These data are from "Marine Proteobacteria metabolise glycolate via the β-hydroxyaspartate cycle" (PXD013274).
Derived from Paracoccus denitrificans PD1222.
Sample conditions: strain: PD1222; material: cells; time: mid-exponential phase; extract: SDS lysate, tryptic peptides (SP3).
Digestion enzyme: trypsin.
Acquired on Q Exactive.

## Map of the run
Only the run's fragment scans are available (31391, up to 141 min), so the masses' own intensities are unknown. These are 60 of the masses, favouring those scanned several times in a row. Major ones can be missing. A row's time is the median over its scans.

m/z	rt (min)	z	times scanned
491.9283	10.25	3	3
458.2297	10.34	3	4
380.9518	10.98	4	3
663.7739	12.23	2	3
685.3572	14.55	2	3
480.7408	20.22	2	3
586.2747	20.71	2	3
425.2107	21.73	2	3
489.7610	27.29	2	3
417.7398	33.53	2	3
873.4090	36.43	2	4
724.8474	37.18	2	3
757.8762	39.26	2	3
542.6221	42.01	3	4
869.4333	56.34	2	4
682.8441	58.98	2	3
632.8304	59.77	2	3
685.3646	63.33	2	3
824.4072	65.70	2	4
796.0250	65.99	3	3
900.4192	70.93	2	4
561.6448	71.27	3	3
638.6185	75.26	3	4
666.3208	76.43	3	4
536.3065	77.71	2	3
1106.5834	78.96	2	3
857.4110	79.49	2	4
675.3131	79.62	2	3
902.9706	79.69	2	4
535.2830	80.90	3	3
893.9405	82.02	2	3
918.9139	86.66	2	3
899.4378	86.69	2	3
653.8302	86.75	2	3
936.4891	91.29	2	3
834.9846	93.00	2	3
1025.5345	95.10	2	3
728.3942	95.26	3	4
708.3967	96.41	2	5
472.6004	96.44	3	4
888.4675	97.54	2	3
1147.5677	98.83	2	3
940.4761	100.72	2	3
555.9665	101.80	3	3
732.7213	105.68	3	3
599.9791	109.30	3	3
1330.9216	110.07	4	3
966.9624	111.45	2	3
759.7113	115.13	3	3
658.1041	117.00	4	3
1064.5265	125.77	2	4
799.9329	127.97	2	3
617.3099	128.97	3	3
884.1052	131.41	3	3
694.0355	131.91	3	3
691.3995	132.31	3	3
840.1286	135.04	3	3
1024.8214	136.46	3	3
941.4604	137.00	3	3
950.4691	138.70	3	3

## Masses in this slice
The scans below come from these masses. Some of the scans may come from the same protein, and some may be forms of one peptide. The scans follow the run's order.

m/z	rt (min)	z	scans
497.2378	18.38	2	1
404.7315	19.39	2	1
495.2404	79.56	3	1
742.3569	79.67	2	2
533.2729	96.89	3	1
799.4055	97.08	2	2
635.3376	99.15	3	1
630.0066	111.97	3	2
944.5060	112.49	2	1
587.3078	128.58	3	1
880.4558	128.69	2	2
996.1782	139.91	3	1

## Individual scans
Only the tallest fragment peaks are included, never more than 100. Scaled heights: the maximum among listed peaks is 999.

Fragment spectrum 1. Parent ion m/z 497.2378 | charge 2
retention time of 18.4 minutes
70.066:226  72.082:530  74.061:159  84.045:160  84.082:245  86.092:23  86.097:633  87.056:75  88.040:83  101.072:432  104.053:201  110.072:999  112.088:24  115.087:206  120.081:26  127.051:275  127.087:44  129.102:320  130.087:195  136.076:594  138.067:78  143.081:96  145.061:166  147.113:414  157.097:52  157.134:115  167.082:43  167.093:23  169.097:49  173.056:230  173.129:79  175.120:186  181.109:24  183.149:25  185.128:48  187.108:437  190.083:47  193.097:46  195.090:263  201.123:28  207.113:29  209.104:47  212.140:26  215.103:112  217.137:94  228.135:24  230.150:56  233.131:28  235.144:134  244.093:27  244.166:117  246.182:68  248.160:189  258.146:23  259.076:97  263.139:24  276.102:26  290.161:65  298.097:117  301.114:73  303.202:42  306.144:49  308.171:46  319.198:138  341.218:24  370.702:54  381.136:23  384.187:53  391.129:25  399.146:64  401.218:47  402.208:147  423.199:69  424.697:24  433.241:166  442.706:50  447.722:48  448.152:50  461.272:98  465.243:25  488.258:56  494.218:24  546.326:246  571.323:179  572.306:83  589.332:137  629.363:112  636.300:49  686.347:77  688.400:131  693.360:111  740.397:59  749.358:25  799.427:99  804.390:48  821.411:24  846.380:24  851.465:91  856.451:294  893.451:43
Proposed peptides:
- GDQM[Oxidation]LNATK (confidence 99%)
Peak annotations:
| m/z | ion |
|---|---|
| 74.061 | immonium T |
| 84.045 | immonium Q-NH3 |
| 84.082 | immonium K-NH3 |
| 86.097 | immonium L/I |
| 87.056 | immonium N |
| 88.040 | immonium D |
| 101.072 | immonium Q |
| 104.053 | immonium M |
| 129.102 | y1-H2O+ |
| 130.087 | y1-NH3+ |
| 145.061 | a2+ |
| 147.113 | y1+ |
| 173.056 | b2+ |
| 230.150 | y2-H2O+ |
| 248.160 | y2+ |
| 301.114 | b3+ |
| 319.198 | y3+ |
| 391.129 | DQM[Oxidation] internal |
| 402.208 | y7-H2O++ |
| 433.241 | y4+ |
| 448.152 | b4+ |
| 546.326 | y5+ |
| 629.363 | y6-CH4SO+ |
| 693.360 | y6+ |
| 804.390 | y7-NH3+ |
| 821.411 | y7+ |
Probably co-isolated: HGLDVAPER (2+, m/z 497.26): y1+ 175.120, b2+ 195.090, b3+ 308.171, b4+ 423.199, y5+ 571.323, y6+ 686.347, y7+ 799.427, y8+ 856.451

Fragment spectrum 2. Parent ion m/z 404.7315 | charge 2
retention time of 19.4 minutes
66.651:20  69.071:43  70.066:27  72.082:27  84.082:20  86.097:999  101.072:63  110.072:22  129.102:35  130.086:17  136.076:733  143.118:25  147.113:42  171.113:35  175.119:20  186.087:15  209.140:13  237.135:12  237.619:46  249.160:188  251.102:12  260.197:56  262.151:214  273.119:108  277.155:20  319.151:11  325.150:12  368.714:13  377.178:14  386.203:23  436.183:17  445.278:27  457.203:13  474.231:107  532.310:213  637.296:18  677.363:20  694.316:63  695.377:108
Proposed peptides:
- IYSGQLK (confidence 99%)
Peak annotations:
| m/z | ion |
|---|---|
| 84.082 | immonium K-NH3 |
| 86.097 | immonium L/I |
| 101.072 | immonium Q |
| 129.102 | y1-H2O+ |
| 130.086 | y1-NH3+ |
| 136.076 | immonium Y |
| 147.113 | y1+ |
| 186.087 | GQ internal |
| 249.160 | a2+ |
| 251.102 | YS internal |
| 260.197 | y2+ |
| 273.119 | SGQ internal |
| 277.155 | b2+ |
| 386.203 | SGQL internal |
| 436.183 | YSGQ internal |
| 445.278 | y4+ |
| 532.310 | y5+ |
| 677.363 | y6-H2O+ |
| 695.377 | y6+ |

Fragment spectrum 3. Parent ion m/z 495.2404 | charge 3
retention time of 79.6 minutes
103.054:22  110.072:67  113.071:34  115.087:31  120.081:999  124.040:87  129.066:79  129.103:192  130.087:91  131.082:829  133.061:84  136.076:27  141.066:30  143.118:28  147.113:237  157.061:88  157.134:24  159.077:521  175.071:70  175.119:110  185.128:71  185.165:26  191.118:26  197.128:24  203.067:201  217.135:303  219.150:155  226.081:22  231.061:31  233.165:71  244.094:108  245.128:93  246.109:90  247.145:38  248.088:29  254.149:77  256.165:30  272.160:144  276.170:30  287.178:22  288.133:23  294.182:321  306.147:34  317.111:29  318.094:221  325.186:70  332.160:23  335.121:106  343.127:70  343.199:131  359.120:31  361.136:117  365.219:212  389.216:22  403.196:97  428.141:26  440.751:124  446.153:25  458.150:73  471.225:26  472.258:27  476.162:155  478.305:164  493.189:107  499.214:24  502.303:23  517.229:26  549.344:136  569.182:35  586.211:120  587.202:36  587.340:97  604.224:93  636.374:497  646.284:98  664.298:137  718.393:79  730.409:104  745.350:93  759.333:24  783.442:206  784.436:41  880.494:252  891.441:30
Proposed peptides:
- SASDDQPFSALAFK (confidence 99%)
Peak annotations:
| m/z | ion |
|---|---|
| 120.081 | immonium F |
| 129.103 | y1-H2O+ |
| 130.087 | y1-NH3+ |
| 131.082 | a2+ |
| 141.066 | b2-H2O+ |
| 147.113 | y1+ |
| 157.134 | AL-CO internal |
| 159.077 | b2+ |
| 175.071 | SD-CO internal |
| 185.128 | AL internal |
| 203.067 | SD internal |
| 217.135 | PF-CO internal |
| 231.061 | DD internal |
| 244.094 | DQ internal |
| 245.128 | PF internal |
| 246.109 | b3+ |
| 254.149 | SAL-H2O internal |
| 256.165 | ALA internal |
| 272.160 | SAL internal |
| 276.170 | y2-H2O+ |
| 288.133 | FSA-H2O internal |
| 294.182 | y2+ |
| 306.147 | FSA internal |
| 318.094 | SDD internal |
| 332.160 | PFS internal |
| 343.127 | b4-H2O+ |
| 343.199 | SALA internal |
| 359.120 | DDQ internal |
| 361.136 | b4+ |
| 365.219 | y3+ |
| 403.196 | PFSA internal |
| 440.751 | y8++ |
| 446.153 | SDDQ internal |
| 458.150 | b5-H2O+ |
| 476.162 | b5+ |
| 478.305 | y4+ |
| 549.344 | y5+ |
| 586.211 | b6-H2O+ |
| 604.224 | b6+ |
| 636.374 | y6+ |
| 783.442 | y7+ |
| 880.494 | y8+ |

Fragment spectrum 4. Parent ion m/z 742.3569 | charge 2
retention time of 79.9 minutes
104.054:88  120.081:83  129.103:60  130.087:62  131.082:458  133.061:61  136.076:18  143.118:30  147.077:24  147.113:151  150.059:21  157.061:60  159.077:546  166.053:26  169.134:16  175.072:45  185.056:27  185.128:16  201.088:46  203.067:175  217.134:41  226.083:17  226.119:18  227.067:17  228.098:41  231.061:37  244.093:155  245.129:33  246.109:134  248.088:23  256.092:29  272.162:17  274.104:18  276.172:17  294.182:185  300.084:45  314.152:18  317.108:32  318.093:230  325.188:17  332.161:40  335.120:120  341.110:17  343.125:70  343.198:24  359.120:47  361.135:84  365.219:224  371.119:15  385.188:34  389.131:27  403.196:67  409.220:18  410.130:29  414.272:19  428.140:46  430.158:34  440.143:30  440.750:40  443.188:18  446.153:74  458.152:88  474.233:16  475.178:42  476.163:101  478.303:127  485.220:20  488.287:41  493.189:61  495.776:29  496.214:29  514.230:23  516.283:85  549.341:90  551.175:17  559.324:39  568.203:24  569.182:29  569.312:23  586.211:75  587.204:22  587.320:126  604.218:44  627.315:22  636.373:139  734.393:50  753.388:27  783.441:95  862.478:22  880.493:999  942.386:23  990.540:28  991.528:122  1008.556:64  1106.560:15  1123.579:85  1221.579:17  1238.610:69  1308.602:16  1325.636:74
The same neutral mass as scan 3, at another charge and at about the same time. Recurring here: scan 3's y2+, y3+, y4+, y5+, y6+, y7+, y8+ and y8++.
Proposed peptides:
- SASDDQPFSALAFK (confidence 99%)
Peak annotations:
| m/z | ion |
|---|---|
| 120.081 | immonium F |
| 129.103 | y1-H2O+ |
| 130.087 | y1-NH3+ |
| 131.082 | a2+ |
| 147.113 | y1+ |
| 159.077 | b2+ |
| 175.072 | SD-CO internal |
| 185.056 | SD-H2O internal |
| 185.128 | AL internal |
| 203.067 | SD internal |
| 217.134 | PF-CO internal |
| 226.119 | QP internal |
| 228.098 | b3-H2O+ |
| 231.061 | DD internal |
| 244.093 | DQ internal |
| 245.129 | PF internal |
| 246.109 | b3+ |
| 256.092 | ASD-H2O internal |
| 272.162 | SAL internal |
| 274.104 | ASD internal |
| 276.172 | y2-H2O+ |
| 294.182 | y2+ |
| 300.084 | SDD-H2O internal |
| 314.152 | PFS-H2O internal |
| 318.093 | SDD internal |
| 332.161 | PFS internal |
| 343.125 | b4-H2O+ |
| 343.198 | SALA internal |
| 359.120 | DDQ internal |
| 361.135 | b4+ |
| 365.219 | y3+ |
| 389.131 | ASDD internal |
| 403.196 | PFSA internal |
| 440.750 | y8++ |
| 446.153 | SDDQ internal |
| 458.152 | b5-H2O+ |
| 476.163 | b5+ |
| 478.303 | y4+ |
| 495.776 | y9-H2O++ |
| 516.283 | PFSAL internal |
| 549.341 | y5+ |
| 586.211 | b6-H2O+ |
| 587.320 | PFSALA internal |
| 604.218 | b6+ |
| 636.373 | y6+ |
| 783.441 | y7+ |
| 862.478 | y8-H2O+ |
| 880.493 | y8+ |
| 990.540 | y9-H2O+ |
| 991.528 | y9-NH3+ |
| 1008.556 | y9+ |
| 1106.560 | y10-NH3+ |
| 1123.579 | y10+ |
| 1221.579 | y11-NH3+ |
| 1238.610 | y11+ |
| 1308.602 | y12-NH3+ |
| 1325.636 | y12+ |

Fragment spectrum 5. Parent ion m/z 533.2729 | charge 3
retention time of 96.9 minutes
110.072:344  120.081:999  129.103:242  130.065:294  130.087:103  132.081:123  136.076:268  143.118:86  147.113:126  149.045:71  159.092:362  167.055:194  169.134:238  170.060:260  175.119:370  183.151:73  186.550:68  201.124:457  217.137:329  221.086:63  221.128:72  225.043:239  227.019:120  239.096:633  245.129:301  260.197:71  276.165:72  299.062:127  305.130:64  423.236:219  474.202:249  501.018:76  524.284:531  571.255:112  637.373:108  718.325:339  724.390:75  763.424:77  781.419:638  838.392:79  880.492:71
Proposed peptides:
- IMNDPFVGSLTFTR (confidence 99%)
Peak annotations:
| m/z | ion |
|---|---|
| 120.081 | immonium F |
| 175.119 | y1+ |
| 201.124 | SL internal |
| 217.137 | a2+ |
| 245.129 | b2+ |
| 276.165 | y2+ |
| 423.236 | y3+ |
| 474.202 | b4+ |
| 524.284 | y4+ |
| 571.255 | b5+ |
| 637.373 | y5+ |
| 718.325 | b6+ |
| 724.390 | y6+ |
| 781.419 | y7+ |
| 880.492 | y8+ |

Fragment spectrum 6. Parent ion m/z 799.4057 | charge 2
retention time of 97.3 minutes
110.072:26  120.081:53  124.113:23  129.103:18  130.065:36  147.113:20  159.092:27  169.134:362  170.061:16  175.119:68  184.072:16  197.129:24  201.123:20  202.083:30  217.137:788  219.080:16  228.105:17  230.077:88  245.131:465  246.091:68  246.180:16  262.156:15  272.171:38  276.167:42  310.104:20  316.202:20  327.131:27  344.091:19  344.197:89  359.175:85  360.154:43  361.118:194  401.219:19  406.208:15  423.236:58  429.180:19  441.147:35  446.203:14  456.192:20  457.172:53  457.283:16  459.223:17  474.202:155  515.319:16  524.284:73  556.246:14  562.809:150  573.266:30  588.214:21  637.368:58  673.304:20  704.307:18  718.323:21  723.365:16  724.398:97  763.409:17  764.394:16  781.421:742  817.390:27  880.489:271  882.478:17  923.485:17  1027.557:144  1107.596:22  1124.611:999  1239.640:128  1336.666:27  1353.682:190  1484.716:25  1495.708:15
The same neutral mass as scan 5, at another charge and at about the same time. The peaks in common include that scan's y1+, y2+, y3+, y4+, y5+, y6+, y7+ and y8+.
Proposed peptides:
- IMNDPFVGSLTFTR (confidence 99%)
Peak annotations:
| m/z | ion |
|---|---|
| 120.081 | immonium F |
| 175.119 | y1+ |
| 201.123 | SL internal |
| 202.083 | ND-CO internal |
| 217.137 | a2+ |
| 230.077 | ND internal |
| 245.131 | b2+ |
| 246.091 | MN internal |
| 276.167 | y2+ |
| 327.131 | NDP internal |
| 344.197 | PFV internal |
| 359.175 | b3+ |
| 360.154 | DPF internal |
| 361.118 | MND internal |
| 401.219 | PFVG internal |
| 406.208 | y3-NH3+ |
| 423.236 | y3+ |
| 456.192 | b4-H2O+ |
| 457.172 | b4-NH3+ |
| 459.223 | DPFV internal |
| 474.202 | b4+ |
| 524.284 | y4+ |
| 562.809 | y10++ |
| 637.368 | y5+ |
| 718.323 | b6+ |
| 724.398 | y6+ |
| 763.409 | y7-H2O+ |
| 764.394 | y7-NH3+ |
| 781.421 | y7+ |
| 817.390 | b7+ |
| 880.489 | y8+ |
| 1027.557 | y9+ |
| 1124.611 | y10+ |
| 1239.640 | y11+ |
| 1353.682 | y12+ |
| 1484.716 | y13+ |

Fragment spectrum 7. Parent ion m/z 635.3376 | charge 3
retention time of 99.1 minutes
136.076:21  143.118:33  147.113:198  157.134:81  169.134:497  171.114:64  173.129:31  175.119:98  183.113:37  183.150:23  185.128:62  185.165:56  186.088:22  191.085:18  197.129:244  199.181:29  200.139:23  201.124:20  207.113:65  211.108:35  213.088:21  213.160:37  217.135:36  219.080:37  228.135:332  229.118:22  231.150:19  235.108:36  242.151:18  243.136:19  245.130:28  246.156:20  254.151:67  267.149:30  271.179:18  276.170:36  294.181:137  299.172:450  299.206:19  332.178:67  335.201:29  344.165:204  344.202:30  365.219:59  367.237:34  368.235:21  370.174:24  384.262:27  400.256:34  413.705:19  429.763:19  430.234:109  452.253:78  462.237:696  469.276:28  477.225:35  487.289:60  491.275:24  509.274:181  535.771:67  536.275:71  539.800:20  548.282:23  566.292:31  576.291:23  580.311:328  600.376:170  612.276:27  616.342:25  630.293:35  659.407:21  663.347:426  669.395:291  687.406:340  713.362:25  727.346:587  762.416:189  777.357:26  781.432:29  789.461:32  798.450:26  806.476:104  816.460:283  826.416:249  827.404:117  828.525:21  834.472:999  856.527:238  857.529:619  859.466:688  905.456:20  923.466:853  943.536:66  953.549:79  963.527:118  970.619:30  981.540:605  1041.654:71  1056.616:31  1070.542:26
Proposed peptides:
- KGTLSLSFFPVM[Oxidation]AGSAFK (confidence 99%)
Peak annotations:
| m/z | ion |
|---|---|
| 147.113 | y1+ |
| 169.134 | PV-CO internal |
| 173.129 | LS-CO internal |
| 183.113 | y3++ |
| 191.085 | M[Oxidation]A-CO internal |
| 197.129 | PV internal |
| 201.124 | LS internal |
| 207.113 | SF-CO internal |
| 217.135 | FP-CO internal |
| 219.080 | M[Oxidation]A internal |
| 235.108 | SF internal |
| 245.130 | FP internal |
| 276.170 | y2-H2O+ |
| 294.181 | y2+ |
| 335.201 | b7-H2O++ |
| 344.165 | PVM[Oxidation] internal |
| 344.202 | b7++ |
| 365.219 | y3+ |
| 400.256 | b4+ |
| 452.253 | y4+ |
| 462.237 | y9++ |
| 469.276 | b5-H2O+ |
| 487.289 | b5+ |
| 491.275 | b9++ |
| 509.274 | y5+ |
| 535.771 | y10++ |
| 536.275 | y10++ iso1 |
| 539.800 | b10++ |
| 580.311 | y6+ |
| 600.376 | b6+ |
| 659.407 | a7+ |
| 663.347 | y7-CH4SO+ |
| 669.395 | b7-H2O+ |
| 687.406 | b7+ |
| 727.346 | y7+ |
| 762.416 | y8-CH4SO+ |
| 806.476 | a8+ |
| 816.460 | b8-H2O+ |
| 826.416 | y8+ |
| 834.472 | b8+ |
| 859.466 | y9-CH4SO+ |
| 905.456 | y9-H2O+ |
| 923.466 | y9+ |
| 953.549 | a9+ |
| 963.527 | b9-H2O+ |
| 981.540 | b9+ |
| 1070.542 | y10+ |

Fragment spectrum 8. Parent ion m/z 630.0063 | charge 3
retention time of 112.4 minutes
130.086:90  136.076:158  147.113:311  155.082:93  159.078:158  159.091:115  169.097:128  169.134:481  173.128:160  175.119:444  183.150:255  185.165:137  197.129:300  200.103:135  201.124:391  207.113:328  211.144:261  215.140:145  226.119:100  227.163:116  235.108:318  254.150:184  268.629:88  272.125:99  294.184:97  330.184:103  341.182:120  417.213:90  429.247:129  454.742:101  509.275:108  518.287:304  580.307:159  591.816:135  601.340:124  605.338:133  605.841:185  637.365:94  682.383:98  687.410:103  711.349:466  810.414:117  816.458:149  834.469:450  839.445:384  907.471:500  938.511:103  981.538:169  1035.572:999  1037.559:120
Compared with scan 7, this peptide measures about 15.99 Da lighter. The peaks in common include scan 7's b7+, b8+, b9+, y1+, y2+, y5+ and y6+. Moved by the same mass: that scan's y7+ to 711.349, y8+ to 810.414, y9+ to 907.471.
Proposed peptides:
- KGTLSLSFFPVMAGSAFK (confidence 99%)
Peak annotations:
| m/z | ion |
|---|---|
| 130.086 | y1-NH3+ |
| 147.113 | y1+ |
| 169.097 | b2-NH3+ |
| 294.184 | y2+ |
| 509.275 | y5+ |
| 580.307 | y6+ |
| 687.410 | b7+ |
| 711.349 | y7+ |
| 810.414 | y8+ |
| 816.458 | b8-H2O+ |
| 834.469 | b8+ |
| 907.471 | y9+ |
| 981.538 | b9+ |

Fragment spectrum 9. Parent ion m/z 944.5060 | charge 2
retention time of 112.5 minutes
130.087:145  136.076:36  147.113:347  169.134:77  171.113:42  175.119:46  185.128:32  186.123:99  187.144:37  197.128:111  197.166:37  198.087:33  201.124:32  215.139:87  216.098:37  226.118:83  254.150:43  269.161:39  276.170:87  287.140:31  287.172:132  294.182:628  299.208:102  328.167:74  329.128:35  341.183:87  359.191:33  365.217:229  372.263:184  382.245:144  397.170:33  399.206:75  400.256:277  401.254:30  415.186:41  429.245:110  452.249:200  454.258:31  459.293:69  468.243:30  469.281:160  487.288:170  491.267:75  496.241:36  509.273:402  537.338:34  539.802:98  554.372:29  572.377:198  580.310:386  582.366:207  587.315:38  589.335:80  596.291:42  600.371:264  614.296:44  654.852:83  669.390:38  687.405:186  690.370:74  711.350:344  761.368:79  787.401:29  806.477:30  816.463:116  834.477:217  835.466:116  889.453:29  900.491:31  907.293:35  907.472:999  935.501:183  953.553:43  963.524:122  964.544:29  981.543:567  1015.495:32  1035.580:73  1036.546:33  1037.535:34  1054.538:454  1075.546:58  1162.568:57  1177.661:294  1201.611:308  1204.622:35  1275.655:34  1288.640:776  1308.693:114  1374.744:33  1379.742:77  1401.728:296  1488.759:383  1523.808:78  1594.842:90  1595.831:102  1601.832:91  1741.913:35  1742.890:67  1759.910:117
The same neutral mass as scan 8, in a different charge state and at about the same time. Shared peaks include that scan's b8+, b9+, y1+, y2+, y5+, y6+, y7+ and y9+.
Proposed peptides:
- KGTLSLSFFPVMAGSAFK (confidence 99%)
Peak annotations:
| m/z | ion |
|---|---|
| 130.087 | y1-NH3+ |
| 147.113 | y1+ |
| 169.134 | PV-CO internal |
| 186.123 | b2+ |
| 187.144 | TL-CO internal |
| 197.128 | PV internal |
| 198.087 | AGS-H2O internal |
| 201.124 | LS internal |
| 215.139 | TL internal |
| 216.098 | AGS internal |
| 269.161 | b3-H2O+ |
| 276.170 | y2-H2O+ |
| 287.172 | b3+ |
| 294.182 | y2+ |
| 328.167 | PVM internal |
| 359.191 | GTLS internal |
| 365.217 | y3+ |
| 372.263 | a4+ |
| 382.245 | b4-H2O+ |
| 399.206 | PVMA internal |
| 400.256 | b4+ |
| 452.249 | y4+ |
| 459.293 | a5+ |
| 469.281 | b5-H2O+ |
| 487.288 | b5+ |
| 491.267 | FFPV internal |
| 509.273 | y5+ |
| 539.802 | b10++ |
| 572.377 | a6+ |
| 580.310 | y6+ |
| 582.366 | b6-H2O+ |
| 589.335 | b11++ |
| 600.371 | b6+ |
| 654.852 | b12++ |
| 669.390 | b7-H2O+ |
| 687.405 | b7+ |
| 690.370 | b13++ |
| 711.350 | y7+ |
| 806.477 | a8+ |
| 816.463 | b8-H2O+ |
| 834.477 | b8+ |
| 889.453 | y9-H2O+ |
| 907.472 | y9+ |
| 935.501 | parent-H2O++ |
| 953.553 | a9+ |
| 963.524 | b9-H2O+ |
| 981.543 | b9+ |
| 1054.538 | y10+ |
| 1177.661 | b11+ |
| 1201.611 | y11+ |
| 1288.640 | y12+ |
| 1308.693 | b12+ |
| 1379.742 | b13+ |
| 1401.728 | y13+ |
| 1488.759 | y14+ |
| 1523.808 | b15+ |
| 1594.842 | b16+ |
| 1601.832 | y15+ |
| 1741.913 | b17+ |
| 1742.890 | y17-NH3+ |
| 1759.910 | y17+ |

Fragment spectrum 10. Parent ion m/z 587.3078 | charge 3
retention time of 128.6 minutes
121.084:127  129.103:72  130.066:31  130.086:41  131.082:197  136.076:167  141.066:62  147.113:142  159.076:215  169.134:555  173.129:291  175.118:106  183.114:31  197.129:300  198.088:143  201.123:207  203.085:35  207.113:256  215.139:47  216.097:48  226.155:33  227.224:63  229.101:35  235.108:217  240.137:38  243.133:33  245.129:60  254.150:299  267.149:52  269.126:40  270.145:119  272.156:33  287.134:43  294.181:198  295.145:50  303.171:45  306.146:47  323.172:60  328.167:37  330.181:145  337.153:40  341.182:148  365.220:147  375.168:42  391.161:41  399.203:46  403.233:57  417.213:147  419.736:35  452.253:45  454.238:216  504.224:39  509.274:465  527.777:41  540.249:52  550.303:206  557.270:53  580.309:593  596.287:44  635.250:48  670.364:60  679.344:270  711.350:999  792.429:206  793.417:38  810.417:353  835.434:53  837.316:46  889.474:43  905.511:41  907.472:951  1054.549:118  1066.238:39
Relative to scan 8, the neutral mass is about 128.10 Da lighter. Recurring here: that scan's y1+, y2+, y5+, y6+, y7+, y8+ and y9+.
Proposed peptides:
- GTLSLSFFPVMAGSAFK (confidence 99%)
Peak annotations:
| m/z | ion |
|---|---|
| 129.103 | y1-H2O+ |
| 130.086 | y1-NH3+ |
| 131.082 | a2+ |
| 141.066 | b2-H2O+ |
| 147.113 | y1+ |
| 159.076 | b2+ |
| 169.134 | PV-CO internal |
| 173.129 | LS-CO internal |
| 183.114 | y3++ |
| 197.129 | PV internal |
| 198.088 | AGS-H2O internal |
| 201.123 | LS internal |
| 203.085 | MA internal |
| 207.113 | SF-CO internal |
| 215.139 | TL internal |
| 216.097 | AGS internal |
| 235.108 | SF internal |
| 245.129 | FP internal |
| 254.150 | b3-H2O+ |
| 267.149 | FF-CO internal |
| 272.156 | b3+ |
| 287.134 | AGSA internal |
| 294.181 | y2+ |
| 295.145 | FF internal |
| 306.146 | SAF internal |
| 328.167 | PVM internal |
| 341.182 | b4-H2O+ |
| 365.220 | y3+ |
| 452.253 | y4+ |
| 454.238 | y9++ |
| 509.274 | y5+ |
| 527.777 | y10++ |
| 580.309 | y6+ |
| 711.350 | y7+ |
| 792.429 | y15-H2O++ |
| 810.417 | y8+ |
| 835.434 | b8-H2O+ |
| 889.474 | y9-H2O+ |
| 907.472 | y9+ |
| 1054.549 | y10+ |

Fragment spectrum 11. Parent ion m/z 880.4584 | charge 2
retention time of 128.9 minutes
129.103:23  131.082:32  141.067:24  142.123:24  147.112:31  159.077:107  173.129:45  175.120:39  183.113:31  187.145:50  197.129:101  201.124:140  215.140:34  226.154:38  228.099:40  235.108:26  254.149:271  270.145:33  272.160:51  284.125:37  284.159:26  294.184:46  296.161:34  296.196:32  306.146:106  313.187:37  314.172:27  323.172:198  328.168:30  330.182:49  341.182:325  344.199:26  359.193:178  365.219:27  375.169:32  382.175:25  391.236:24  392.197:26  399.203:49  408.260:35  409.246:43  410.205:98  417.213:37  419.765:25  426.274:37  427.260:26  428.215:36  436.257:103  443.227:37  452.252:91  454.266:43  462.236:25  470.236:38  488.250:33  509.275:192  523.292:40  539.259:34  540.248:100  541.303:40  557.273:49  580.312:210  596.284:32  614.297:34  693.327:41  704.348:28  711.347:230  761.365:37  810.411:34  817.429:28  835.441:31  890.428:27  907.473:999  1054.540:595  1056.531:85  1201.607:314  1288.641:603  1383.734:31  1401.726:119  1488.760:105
Same neutral mass as scan 10, at another charge and at about the same time. Recurring here: scan 10's y3+, y4+, y5+, y6+, y7+, y8+, y9+ and y10+.
Proposed peptides:
- GTLSLSFFPVMAGSAFK (confidence 99%)
Peak annotations:
| m/z | ion |
|---|---|
| 129.103 | y1-H2O+ |
| 131.082 | a2+ |
| 141.067 | b2-H2O+ |
| 147.112 | y1+ |
| 159.077 | b2+ |
| 173.129 | LS-CO internal |
| 183.113 | LS-H2O internal |
| 187.145 | TL-CO internal |
| 197.129 | PV internal |
| 201.124 | LS internal |
| 215.140 | TL internal |
| 235.108 | SF internal |
| 254.149 | b3-H2O+ |
| 272.160 | b3+ |
| 294.184 | y2+ |
| 306.146 | SAF internal |
| 328.168 | PVM internal |
| 341.182 | b4-H2O+ |
| 344.199 | FPV internal |
| 359.193 | b4+ |
| 365.219 | y3+ |
| 382.175 | SFF internal |
| 392.197 | FFP internal |
| 452.252 | y4+ |
| 454.266 | b5-H2O+ |
| 509.275 | y5+ |
| 541.303 | b6-H2O+ |
| 580.312 | y6+ |
| 711.347 | y7+ |
| 810.411 | y8+ |
| 835.441 | b8-H2O+ |
| 907.473 | y9+ |
| 1054.540 | y10+ |
| 1201.607 | y11+ |
| 1288.641 | y12+ |
| 1401.726 | y13+ |
| 1488.760 | y14+ |

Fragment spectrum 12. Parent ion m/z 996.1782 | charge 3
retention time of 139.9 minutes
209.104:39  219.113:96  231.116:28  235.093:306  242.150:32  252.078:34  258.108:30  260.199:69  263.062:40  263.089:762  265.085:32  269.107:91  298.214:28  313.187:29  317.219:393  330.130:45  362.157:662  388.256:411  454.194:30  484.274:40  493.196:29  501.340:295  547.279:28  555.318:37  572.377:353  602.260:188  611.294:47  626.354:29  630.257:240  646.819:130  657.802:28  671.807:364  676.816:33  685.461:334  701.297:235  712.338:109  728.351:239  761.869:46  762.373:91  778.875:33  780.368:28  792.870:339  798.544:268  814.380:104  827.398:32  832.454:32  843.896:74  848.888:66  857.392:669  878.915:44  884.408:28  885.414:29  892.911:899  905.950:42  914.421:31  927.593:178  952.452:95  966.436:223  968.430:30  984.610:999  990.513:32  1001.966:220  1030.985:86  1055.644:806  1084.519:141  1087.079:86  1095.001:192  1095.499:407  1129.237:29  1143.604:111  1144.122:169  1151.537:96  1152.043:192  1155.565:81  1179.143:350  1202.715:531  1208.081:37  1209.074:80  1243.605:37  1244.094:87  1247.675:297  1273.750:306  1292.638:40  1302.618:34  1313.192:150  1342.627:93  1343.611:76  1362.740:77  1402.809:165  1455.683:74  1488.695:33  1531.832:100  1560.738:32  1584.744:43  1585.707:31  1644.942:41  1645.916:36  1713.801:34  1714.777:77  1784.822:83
Proposed peptides:
- MMVMHAINREEIEEAFAGEIIALAGLK (confidence 99%)
Peak annotations:
| m/z | ion |
|---|---|
| 209.104 | HA internal |
| 219.113 | AF internal |
| 231.116 | MV internal |
| 235.093 | a2+ |
| 242.150 | LAG internal |
| 258.108 | AGE internal |
| 260.199 | y2+ |
| 263.089 | b2+ |
| 269.107 | MH internal |
| 298.214 | IIA internal |
| 313.187 | ALAG internal |
| 317.219 | y3+ |
| 330.130 | EEA internal |
| 362.157 | b3+ |
| 388.256 | y4+ |
| 493.196 | b4+ |
| 501.340 | y5+ |
| 572.377 | y6+ |
| 602.260 | a5+ |
| 630.257 | b5+ |
| 671.807 | b11++ |
| 685.461 | y7+ |
| 701.297 | b6+ |
| 728.351 | b12++ |
| 792.870 | b13++ |
| 798.544 | y8+ |
| 814.380 | b7+ |
| 848.888 | b14-NH3++ |
| 857.392 | b14++ |
| 884.408 | b15-NH3++ |
| 892.911 | b15++ |
| 927.593 | y9+ |
| 966.436 | b16++ |
| 984.610 | y10+ |
| 990.513 | parent-NH3+++ |
| 1001.966 | b17++ |
| 1055.644 | y11+ |
| 1084.519 | b9+ |
| 1087.079 | y20++ |
| 1095.001 | b19++ |
| 1095.499 | b19++ iso1 |
| 1151.537 | b20++ |
| 1152.043 | b20++ iso1 |
| 1179.143 | y22++ |
| 1202.715 | y12+ |
| 1208.081 | b21++ |
| 1243.605 | b22++ |
| 1247.675 | y23++ |
| 1273.750 | y13+ |
| 1313.192 | y24++ |
| 1342.627 | b11+ |
| 1362.740 | y25++ |
| 1402.809 | y14+ |
| 1455.683 | b12+ |
| 1531.832 | y15+ |
| 1584.744 | b13+ |
| 1644.942 | y16+ |
| 1713.801 | b14+ |
| 1784.822 | b15+ |

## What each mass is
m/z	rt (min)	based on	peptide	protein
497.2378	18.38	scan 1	GDQM[Oxidation]LNATK	fusA
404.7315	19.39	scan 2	IYSGQLK	fusA
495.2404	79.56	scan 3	SASDDQPFSALAFK	fusA
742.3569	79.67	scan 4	SASDDQPFSALAFK	fusA
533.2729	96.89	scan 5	IMNDPFVGSLTFTR	fusA
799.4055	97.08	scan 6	IMNDPFVGSLTFTR	fusA
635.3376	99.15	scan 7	KGTLSLSFFPVM[Oxidation]AGSAFK	fusA
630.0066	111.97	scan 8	KGTLSLSFFPVMAGSAFK	fusA
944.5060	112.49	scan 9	KGTLSLSFFPVMAGSAFK	fusA
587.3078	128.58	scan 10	GTLSLSFFPVMAGSAFK	fusA
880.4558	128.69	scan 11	GTLSLSFFPVMAGSAFK	fusA
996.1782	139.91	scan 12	MMVMHAINREEIEEAFAGEIIALAGLK	fusA

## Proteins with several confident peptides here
- Scans 1, 2, 3, 4, 5, 6, 7, 8, 9, 10, 11 and 12: 7 peptides of Elongation factor G (fusA, A1B023). These scans cover residues 260-277, 318-352, 354-362 and 371-397 of its 707 residues.